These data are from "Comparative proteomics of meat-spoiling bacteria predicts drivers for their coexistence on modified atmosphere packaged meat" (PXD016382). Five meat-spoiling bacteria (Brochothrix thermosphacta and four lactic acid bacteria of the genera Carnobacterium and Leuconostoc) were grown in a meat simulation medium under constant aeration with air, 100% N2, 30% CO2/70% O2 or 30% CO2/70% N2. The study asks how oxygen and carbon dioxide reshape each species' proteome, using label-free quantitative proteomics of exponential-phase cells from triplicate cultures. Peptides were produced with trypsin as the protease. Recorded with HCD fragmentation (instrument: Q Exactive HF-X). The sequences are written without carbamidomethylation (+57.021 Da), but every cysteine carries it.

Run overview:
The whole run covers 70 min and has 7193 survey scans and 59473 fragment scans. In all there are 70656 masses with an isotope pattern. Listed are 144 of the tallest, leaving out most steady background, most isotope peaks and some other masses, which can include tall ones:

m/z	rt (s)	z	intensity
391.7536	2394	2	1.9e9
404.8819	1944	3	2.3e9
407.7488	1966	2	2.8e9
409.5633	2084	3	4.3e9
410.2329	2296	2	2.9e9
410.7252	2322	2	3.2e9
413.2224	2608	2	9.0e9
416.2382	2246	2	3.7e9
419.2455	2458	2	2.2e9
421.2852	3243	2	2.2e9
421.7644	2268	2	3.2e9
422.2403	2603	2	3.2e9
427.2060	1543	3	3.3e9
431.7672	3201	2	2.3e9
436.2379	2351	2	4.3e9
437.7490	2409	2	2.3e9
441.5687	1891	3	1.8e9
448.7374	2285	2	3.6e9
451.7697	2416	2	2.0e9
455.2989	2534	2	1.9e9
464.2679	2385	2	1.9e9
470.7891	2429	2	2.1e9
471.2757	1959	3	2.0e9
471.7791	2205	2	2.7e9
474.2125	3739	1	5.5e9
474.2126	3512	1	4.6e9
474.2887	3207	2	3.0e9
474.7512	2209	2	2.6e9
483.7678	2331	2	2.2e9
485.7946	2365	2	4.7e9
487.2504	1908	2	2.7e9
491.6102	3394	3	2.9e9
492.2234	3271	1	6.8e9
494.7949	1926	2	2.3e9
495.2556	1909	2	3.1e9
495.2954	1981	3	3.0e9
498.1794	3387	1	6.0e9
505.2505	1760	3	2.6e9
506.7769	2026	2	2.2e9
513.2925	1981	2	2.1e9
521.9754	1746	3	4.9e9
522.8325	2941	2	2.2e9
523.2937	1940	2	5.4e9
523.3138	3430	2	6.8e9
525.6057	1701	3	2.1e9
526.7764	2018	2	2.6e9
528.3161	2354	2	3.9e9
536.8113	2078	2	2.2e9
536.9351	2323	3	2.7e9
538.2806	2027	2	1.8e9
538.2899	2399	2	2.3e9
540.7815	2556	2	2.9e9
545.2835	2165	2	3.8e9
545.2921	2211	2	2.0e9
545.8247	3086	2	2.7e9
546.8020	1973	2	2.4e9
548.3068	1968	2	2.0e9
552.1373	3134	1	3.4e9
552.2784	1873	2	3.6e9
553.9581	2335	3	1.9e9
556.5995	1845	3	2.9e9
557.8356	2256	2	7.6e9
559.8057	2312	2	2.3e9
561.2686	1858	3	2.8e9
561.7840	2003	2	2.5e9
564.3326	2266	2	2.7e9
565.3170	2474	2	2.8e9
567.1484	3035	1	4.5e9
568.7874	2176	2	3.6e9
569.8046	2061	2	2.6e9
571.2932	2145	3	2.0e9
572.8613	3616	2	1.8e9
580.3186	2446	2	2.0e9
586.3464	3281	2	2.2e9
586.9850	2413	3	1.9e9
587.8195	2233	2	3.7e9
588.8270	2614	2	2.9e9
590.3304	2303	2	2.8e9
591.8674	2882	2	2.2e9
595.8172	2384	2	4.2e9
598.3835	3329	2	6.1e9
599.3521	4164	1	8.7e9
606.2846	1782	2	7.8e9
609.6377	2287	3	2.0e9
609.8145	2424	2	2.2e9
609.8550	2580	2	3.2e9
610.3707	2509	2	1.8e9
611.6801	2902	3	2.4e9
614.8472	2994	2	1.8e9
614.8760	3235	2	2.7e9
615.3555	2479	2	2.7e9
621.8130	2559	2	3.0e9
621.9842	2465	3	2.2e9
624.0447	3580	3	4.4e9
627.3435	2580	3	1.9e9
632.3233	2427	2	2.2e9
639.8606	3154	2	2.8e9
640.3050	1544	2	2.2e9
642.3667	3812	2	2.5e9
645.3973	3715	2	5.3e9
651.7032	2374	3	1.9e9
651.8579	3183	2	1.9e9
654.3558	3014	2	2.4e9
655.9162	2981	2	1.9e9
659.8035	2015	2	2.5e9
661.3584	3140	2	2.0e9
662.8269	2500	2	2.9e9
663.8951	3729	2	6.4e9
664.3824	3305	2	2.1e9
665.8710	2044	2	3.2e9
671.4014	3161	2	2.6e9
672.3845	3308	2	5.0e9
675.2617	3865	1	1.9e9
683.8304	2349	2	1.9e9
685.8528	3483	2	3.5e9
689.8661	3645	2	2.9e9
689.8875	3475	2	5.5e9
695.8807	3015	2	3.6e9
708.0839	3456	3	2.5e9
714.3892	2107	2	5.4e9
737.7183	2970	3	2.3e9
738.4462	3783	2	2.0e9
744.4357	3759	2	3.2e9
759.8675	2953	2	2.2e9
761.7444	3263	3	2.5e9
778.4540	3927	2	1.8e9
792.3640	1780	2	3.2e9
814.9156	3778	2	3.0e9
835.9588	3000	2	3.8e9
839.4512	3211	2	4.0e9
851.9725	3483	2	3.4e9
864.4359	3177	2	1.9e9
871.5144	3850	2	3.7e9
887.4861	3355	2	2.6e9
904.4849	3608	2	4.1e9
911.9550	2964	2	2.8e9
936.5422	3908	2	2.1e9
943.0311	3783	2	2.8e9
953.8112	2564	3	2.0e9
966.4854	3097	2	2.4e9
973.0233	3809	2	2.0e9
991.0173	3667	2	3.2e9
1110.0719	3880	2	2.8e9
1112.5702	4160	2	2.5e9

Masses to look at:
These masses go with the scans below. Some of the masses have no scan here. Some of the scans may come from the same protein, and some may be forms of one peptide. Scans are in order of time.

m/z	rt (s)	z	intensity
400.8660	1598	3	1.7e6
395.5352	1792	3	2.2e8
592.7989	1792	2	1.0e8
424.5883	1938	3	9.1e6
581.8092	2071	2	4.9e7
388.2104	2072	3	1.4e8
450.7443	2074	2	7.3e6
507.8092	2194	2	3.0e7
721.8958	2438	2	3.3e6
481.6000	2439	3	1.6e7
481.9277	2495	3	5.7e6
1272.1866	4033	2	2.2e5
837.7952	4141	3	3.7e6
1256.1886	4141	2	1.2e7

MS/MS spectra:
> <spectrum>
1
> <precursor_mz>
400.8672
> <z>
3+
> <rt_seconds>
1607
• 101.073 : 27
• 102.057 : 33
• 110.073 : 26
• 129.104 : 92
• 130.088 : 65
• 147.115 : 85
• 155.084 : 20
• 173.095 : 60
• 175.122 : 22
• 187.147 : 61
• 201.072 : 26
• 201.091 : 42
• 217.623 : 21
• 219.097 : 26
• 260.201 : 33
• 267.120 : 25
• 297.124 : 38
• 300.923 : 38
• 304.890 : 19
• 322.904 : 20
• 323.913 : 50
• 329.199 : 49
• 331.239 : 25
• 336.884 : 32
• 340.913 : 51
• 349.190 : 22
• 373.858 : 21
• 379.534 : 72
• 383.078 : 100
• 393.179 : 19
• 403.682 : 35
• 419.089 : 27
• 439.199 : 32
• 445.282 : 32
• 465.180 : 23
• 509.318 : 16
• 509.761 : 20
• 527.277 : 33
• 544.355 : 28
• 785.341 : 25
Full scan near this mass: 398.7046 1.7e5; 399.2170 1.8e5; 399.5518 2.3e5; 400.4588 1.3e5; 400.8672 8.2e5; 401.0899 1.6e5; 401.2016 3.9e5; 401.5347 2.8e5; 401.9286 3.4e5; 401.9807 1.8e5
Peptide call: M[+15.9949]DEHQVNALK [secure]
Peaks accounted for:
147.115: y(1)
260.201: y(2)
331.239: y(3)
445.282: y(4)
544.355: y(5)
527.277: y(9)++
129.104: y(1)-H2O
130.088: y(1)-NH3
465.180: b(4)-CH4SO
379.534: p-CH4SO+++
101.073: immonium Q
102.057: immonium E
110.073: immonium H

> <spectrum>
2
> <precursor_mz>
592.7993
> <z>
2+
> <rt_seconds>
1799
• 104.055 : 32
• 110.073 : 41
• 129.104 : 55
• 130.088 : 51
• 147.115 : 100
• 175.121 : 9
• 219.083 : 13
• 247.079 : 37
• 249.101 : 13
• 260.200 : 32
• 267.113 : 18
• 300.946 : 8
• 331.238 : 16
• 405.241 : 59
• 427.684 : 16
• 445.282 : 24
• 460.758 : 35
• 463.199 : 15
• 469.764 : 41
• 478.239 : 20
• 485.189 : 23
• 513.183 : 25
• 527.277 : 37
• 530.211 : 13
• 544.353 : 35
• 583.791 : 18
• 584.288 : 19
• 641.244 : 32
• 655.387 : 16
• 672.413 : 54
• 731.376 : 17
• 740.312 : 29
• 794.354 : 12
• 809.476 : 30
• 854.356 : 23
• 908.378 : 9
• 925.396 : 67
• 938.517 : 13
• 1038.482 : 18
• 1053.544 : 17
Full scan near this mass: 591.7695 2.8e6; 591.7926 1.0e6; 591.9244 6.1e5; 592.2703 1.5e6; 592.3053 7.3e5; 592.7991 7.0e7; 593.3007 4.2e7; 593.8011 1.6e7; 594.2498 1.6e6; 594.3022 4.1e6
Compared with scan 1, the neutral mass is about 16.00 Da lighter. The peaks in common include scan 1's y(1), y(2), y(3), y(4), y(5) and y(9)++.
Peptide call: MDEHQVNALK [secure]
Peaks accounted for:
147.115: y(1)
260.200: y(2)
331.238: y(3)
445.282: y(4)
544.353: y(5)
672.413: y(6)
809.476: y(7)
405.241: y(7)++
938.517: y(8)
469.764: y(8)++
1053.544: y(9)
527.277: y(9)++
247.079: b(2)
513.183: b(4)
641.244: b(5)
740.312: b(6)
854.356: b(7)
427.684: b(7)++
925.396: b(8)
463.199: b(8)++
1038.482: b(9)
129.104: y(1)-H2O
130.088: y(1)-NH3
655.387: y(6)-NH3
460.758: y(8)-H2O++
219.083: a(2)
485.189: a(4)
583.791: p-H2O++
584.288: p-NH3++
249.101: internal-EH-H2O
267.113: internal-EH
104.055: immonium M
110.073: immonium H

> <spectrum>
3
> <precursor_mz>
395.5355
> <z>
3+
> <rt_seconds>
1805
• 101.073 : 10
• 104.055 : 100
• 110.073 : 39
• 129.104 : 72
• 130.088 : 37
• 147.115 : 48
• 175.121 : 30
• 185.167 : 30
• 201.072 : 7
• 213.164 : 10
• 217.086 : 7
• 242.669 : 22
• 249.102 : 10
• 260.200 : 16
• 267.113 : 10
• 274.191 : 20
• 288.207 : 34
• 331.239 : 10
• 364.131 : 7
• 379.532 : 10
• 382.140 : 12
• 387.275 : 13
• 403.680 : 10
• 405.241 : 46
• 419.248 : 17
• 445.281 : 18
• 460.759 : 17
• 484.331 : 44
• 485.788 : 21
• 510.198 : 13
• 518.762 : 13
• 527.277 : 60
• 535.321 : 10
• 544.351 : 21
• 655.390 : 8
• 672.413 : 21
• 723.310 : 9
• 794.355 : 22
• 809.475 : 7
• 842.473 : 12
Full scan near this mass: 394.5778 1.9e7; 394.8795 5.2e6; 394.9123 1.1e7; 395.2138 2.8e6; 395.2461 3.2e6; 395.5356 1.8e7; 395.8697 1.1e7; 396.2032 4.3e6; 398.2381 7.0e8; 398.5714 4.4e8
The same neutral mass as scan 2, at another charge and at about the same time. Shared peaks include scan 2's y(2), y(3), y(4), y(5), y(6), y(7), y(7)++ and y(9)++.
Peptide call: MDEHQVNALK [secure]
Peaks accounted for:
147.115: y(1)
260.200: y(2)
331.239: y(3)
445.281: y(4)
544.351: y(5)
672.413: y(6)
809.475: y(7)
405.241: y(7)++
527.277: y(9)++
129.104: y(1)-H2O
130.088: y(1)-NH3
655.390: y(6)-NH3
460.759: y(8)-H2O++
518.762: y(9)-NH3++
249.102: internal-EH-H2O
267.113: internal-EH
364.131: internal-DEH-H2O
382.140: internal-DEH
510.198: internal-DEHQ
101.073: immonium Q
104.055: immonium M
110.073: immonium H

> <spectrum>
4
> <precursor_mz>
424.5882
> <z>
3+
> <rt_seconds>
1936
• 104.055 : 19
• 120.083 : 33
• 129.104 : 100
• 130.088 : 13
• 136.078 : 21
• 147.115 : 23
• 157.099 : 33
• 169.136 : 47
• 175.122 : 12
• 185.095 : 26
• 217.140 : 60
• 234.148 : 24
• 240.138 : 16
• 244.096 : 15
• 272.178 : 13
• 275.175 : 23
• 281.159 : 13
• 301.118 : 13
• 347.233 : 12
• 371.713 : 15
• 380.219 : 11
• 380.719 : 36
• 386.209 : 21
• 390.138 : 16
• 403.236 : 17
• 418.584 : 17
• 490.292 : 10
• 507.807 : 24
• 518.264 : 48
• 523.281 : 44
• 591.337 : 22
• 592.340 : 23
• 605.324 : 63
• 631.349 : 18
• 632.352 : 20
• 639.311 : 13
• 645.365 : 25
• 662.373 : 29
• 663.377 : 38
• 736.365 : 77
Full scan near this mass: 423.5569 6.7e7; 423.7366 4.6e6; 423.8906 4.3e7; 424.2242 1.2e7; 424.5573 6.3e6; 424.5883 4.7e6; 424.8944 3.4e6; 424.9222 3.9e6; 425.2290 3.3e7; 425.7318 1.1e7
Peptide call: EKAGIKDELIR [favoured]
Peaks accounted for:
175.122: y(1)
645.365: y(5)
507.807: y(9)++
386.209: b(4)
371.713: b(7)++
240.138: b(2)-H2O
185.095: b(4)-NH3++
418.584: p-H2O+++

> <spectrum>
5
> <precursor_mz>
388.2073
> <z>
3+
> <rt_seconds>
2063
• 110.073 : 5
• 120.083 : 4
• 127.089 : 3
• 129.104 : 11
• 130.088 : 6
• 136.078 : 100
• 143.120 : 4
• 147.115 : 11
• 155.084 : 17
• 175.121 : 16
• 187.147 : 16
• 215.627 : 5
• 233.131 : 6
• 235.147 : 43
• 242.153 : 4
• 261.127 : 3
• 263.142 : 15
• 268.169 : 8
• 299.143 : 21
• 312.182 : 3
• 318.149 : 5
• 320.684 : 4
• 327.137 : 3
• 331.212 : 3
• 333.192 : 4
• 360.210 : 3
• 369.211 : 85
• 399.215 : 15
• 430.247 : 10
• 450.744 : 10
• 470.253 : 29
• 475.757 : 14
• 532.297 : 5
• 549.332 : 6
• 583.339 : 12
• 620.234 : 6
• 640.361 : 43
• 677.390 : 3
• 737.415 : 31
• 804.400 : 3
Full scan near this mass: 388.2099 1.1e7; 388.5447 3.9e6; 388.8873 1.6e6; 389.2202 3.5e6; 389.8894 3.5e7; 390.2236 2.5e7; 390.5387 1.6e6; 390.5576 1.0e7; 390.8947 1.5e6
Peptide call: VYYPGLASHR [probable]
Peaks accounted for:
175.121: y(1)
312.182: y(2)
399.215: y(3)
470.253: y(4)
583.339: y(5)
640.361: y(6)
320.684: y(6)++
737.415: y(7)
369.211: y(7)++
450.744: y(8)++
263.142: b(2)
360.210: y(7)-H2O++
235.147: a(2)
127.089: internal-PG-CO
155.084: internal-PG
233.131: internal-YP-CO
242.153: internal-GLA
261.127: internal-YP
268.169: internal-PGL
299.143: internal-YY-CO
318.149: internal-YPG
327.137: internal-YY
110.073: immonium H
136.078: immonium Y

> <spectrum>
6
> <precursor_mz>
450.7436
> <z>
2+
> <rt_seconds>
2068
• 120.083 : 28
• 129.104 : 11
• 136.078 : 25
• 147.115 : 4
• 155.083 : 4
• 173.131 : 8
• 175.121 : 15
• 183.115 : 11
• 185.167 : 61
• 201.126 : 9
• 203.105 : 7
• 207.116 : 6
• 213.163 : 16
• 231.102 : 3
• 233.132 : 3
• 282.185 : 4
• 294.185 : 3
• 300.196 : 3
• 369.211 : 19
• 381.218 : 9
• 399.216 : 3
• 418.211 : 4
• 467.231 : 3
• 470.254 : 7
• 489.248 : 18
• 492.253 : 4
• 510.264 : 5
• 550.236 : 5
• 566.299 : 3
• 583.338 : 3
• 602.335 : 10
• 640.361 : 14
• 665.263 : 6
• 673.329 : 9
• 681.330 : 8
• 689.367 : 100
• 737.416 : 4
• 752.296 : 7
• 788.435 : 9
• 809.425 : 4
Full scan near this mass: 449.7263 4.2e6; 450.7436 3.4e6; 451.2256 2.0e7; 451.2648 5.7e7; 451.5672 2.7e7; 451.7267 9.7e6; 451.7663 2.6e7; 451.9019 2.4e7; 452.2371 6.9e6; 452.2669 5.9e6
Compared with scan 5, the neutral mass is about 262.13 Da lighter. The two peak together, so the shorter may have broken off the longer in the ion source. The peaks in common include scan 5's y(1), y(3), y(4), y(5), y(6), y(7) and y(7)++.
Peptide call: YPGLASHR [secure]
Peaks accounted for:
175.121: y(1)
399.216: y(3)
470.254: y(4)
583.338: y(5)
640.361: y(6)
737.416: y(7)
369.211: y(7)++
233.132: a(2)
136.078: immonium Y

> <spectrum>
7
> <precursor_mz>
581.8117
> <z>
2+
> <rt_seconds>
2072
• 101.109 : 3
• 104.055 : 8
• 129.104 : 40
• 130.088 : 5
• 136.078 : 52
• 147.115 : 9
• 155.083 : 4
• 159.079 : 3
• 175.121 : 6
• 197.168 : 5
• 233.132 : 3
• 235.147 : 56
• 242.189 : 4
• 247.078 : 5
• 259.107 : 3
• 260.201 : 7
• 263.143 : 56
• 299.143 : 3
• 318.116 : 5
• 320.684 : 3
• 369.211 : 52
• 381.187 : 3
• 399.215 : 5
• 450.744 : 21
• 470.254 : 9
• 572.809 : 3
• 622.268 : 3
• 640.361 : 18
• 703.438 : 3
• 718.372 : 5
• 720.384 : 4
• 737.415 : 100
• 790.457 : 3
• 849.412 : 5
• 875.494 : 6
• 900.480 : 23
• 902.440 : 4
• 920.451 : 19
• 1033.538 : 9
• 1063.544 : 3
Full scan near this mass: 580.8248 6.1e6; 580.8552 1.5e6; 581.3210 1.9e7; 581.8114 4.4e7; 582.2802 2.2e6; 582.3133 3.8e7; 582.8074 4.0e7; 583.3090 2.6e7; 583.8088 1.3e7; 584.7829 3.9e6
Same neutral mass as scan 5, in a different charge state and at about the same time. Recurring here: that scan's y(1), y(3), y(4), y(6), y(6)++, y(7), y(7)++ and y(8)++.
Peptide call: VYYPGLASHR [secure]
Peaks accounted for:
175.121: y(1)
399.215: y(3)
470.254: y(4)
640.361: y(6)
320.684: y(6)++
737.415: y(7)
369.211: y(7)++
900.480: y(8)
450.744: y(8)++
1063.544: y(9)
263.143: b(2)
720.384: y(7)-NH3
235.147: a(2)
572.809: p-H2O++
155.083: internal-PG
159.079: internal-AS
136.078: immonium Y

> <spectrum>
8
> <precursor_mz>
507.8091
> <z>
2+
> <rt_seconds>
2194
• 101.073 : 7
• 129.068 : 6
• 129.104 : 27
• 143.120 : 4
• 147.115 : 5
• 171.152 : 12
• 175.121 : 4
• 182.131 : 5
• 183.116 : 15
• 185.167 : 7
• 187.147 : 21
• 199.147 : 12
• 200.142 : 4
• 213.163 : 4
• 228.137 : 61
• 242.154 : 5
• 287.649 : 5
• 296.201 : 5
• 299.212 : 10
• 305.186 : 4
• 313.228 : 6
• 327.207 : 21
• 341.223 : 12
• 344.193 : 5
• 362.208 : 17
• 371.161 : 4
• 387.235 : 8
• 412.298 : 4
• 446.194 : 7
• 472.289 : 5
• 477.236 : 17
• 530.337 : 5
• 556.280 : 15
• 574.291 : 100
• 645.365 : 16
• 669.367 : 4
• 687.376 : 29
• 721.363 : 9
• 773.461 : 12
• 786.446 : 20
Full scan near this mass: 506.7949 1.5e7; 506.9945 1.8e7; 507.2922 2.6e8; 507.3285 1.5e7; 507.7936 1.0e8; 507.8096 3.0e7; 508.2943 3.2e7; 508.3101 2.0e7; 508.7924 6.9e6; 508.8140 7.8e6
Peptide call: AGIKDELIR [probable]
Peaks accounted for:
175.121: y(1)
530.337: y(4)
645.365: y(5)
773.461: y(6)
387.235: y(6)++
472.289: y(8)++
129.068: b(2)
242.154: b(3)
101.073: a(2)

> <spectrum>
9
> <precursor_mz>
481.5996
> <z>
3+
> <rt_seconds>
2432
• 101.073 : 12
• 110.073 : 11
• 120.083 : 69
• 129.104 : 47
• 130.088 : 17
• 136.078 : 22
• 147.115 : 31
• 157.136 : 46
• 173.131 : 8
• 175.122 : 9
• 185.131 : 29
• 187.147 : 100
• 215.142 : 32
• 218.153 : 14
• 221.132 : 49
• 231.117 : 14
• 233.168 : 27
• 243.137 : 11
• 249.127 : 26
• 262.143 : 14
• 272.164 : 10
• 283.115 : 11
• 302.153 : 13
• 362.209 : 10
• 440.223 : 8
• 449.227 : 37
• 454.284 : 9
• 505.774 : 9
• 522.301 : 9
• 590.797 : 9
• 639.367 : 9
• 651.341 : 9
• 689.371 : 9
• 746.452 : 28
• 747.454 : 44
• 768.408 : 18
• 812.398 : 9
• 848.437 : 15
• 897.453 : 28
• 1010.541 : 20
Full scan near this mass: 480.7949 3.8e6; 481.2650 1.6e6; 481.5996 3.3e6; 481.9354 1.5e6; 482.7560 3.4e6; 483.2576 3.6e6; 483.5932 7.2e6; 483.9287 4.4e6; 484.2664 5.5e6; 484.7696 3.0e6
Peptide call: IATFLEENAHVAK [secure]
Peaks accounted for:
147.115: y(1)
218.153: y(2)
454.284: y(4)
639.367: y(6)
768.408: y(7)
897.453: y(8)
449.227: y(8)++
1010.541: y(9)
505.774: y(9)++
185.131: b(2)
129.104: y(1)-H2O
130.088: y(1)-NH3
440.223: y(8)-H2O++
157.136: a(2)
110.073: immonium H
120.083: immonium F

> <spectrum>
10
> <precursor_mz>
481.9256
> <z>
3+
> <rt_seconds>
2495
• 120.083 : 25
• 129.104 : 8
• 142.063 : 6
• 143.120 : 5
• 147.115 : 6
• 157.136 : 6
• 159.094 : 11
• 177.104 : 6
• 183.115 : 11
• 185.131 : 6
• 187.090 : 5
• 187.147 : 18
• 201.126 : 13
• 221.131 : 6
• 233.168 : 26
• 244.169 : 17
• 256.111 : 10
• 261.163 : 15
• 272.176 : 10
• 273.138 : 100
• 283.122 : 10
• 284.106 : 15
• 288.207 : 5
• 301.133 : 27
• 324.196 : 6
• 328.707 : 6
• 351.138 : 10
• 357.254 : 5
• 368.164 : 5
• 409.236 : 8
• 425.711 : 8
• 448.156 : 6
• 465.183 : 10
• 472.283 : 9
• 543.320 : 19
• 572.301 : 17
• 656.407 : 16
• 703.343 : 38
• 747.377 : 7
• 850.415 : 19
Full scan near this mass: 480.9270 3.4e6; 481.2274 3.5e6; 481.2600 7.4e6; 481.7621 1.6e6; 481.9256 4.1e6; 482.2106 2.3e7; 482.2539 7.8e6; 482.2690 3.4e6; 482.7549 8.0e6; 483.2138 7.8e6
Peptide call: no confident match

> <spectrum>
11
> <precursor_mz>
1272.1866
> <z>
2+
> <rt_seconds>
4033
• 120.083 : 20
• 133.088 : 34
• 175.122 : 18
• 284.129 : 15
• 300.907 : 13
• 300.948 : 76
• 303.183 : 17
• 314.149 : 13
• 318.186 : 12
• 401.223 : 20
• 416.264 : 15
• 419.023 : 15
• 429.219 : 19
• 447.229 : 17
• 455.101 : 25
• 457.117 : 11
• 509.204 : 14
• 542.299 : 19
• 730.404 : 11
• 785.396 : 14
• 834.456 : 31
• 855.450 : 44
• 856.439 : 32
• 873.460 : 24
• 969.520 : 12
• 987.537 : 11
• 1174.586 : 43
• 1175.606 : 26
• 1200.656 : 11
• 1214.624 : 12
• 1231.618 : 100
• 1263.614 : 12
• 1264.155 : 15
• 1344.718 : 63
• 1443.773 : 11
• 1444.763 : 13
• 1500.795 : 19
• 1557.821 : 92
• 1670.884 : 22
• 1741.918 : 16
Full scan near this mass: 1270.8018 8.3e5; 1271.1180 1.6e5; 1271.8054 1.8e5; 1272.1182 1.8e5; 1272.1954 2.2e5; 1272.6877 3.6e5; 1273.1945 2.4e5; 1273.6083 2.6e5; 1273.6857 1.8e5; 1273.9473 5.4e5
Peptide call: EIGFLQNAIGGVLGPQDSW[+31.9898]LLQR [probable]
Peaks accounted for:
175.122: y(1)
303.183: y(2)
416.264: y(3)
834.456: y(6)
1174.586: y(9)
1231.618: y(10)
1344.718: y(11)
1443.773: y(12)
1500.795: y(13)
1557.821: y(14)
1670.884: y(15)
1741.918: y(16)
447.229: b(4)
873.460: b(8)
730.404: y(5)-NH3
429.219: b(4)-H2O
542.299: b(5)-H2O
785.396: b(7)-NH3
855.450: b(8)-H2O
856.439: b(8)-NH3
969.520: b(9)-NH3
314.149: internal-QNA
318.186: internal-IGF
120.083: immonium F

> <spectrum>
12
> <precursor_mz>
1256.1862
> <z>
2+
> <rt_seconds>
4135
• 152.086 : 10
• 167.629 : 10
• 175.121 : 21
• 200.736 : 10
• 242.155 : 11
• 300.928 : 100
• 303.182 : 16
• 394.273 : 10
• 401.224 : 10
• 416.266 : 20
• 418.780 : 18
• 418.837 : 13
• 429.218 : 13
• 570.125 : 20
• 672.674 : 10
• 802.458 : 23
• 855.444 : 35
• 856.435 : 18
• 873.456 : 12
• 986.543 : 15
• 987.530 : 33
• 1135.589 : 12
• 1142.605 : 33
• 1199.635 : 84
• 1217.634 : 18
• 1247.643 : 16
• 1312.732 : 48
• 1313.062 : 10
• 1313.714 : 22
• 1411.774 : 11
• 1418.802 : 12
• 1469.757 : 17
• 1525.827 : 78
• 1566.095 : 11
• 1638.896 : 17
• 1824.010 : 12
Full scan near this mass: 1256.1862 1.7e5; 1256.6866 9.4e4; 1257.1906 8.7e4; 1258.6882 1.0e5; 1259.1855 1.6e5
Against scan 11, this peptide measures about 32.00 Da lighter. Shared peaks include scan 11's b(8), y(1), y(2) and y(3). Shifted by that mass: that scan's y(6) to 802.458, y(9) to 1142.605, y(12) to 1411.774, y(14) to 1525.827, y(15) to 1638.896.
Peptide call: EIGFLQNAIGGVLGPQDSWLLQR [secure]
Peaks accounted for:
175.121: y(1)
303.182: y(2)
416.266: y(3)
802.458: y(6)
1142.605: y(9)
1411.774: y(12)
1525.827: y(14)
1638.896: y(15)
1824.010: y(17)
873.456: b(8)
986.543: b(9)
1199.635: b(12)
1312.732: b(13)
429.218: b(4)-H2O
855.444: b(8)-H2O
856.435: b(8)-NH3
1247.643: p-NH3++

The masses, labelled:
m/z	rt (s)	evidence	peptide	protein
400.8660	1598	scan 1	M[+15.9949]DEHQVNALK	Cystathionine beta-lyase (A0A7Z8CZS8)
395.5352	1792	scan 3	MDEHQVNALK	Cystathionine beta-lyase (A0A7Z8CZS8)
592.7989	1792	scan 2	MDEHQVNALK	Cystathionine beta-lyase (A0A7Z8CZS8)
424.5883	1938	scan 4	EKAGIKDELIR (uncertain)	Cystathionine beta-lyase (A0A7Z8CZS8), if the peptide is right
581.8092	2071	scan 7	VYYPGLASHR	Cystathionine beta-lyase (A0A7Z8CZS8)
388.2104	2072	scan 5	VYYPGLASHR	Cystathionine beta-lyase (A0A7Z8CZS8)
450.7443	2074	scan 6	YPGLASHR	Cystathionine beta-lyase (A0A7Z8CZS8)
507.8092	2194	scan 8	AGIKDELIR	Cystathionine beta-lyase (A0A7Z8CZS8)
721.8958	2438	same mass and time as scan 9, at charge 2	IATFLEENAHVAK	Cystathionine beta-lyase (A0A7Z8CZS8)
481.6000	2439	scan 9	IATFLEENAHVAK	Cystathionine beta-lyase (A0A7Z8CZS8)
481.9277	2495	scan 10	unknown	-
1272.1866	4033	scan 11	EIGFLQNAIGGVLGPQDSW[+31.9898]LLQR	Cystathionine beta-lyase (A0A7Z8CZS8)
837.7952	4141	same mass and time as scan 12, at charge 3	EIGFLQNAIGGVLGPQDSWLLQR	Cystathionine beta-lyase (A0A7Z8CZS8)
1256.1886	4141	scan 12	EIGFLQNAIGGVLGPQDSWLLQR	Cystathionine beta-lyase (A0A7Z8CZS8)

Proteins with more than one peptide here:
- Scans 1, 2, 3, 5, 6, 7, 8, 9, 11 and 12: 6 peptides of Cystathionine beta-lyase (CKN69_02740, A0A7Z8CZS8). These scans cover residues 218-240, 249-281 and 349-357 of its 381 residues. Scan 4 may belong here too.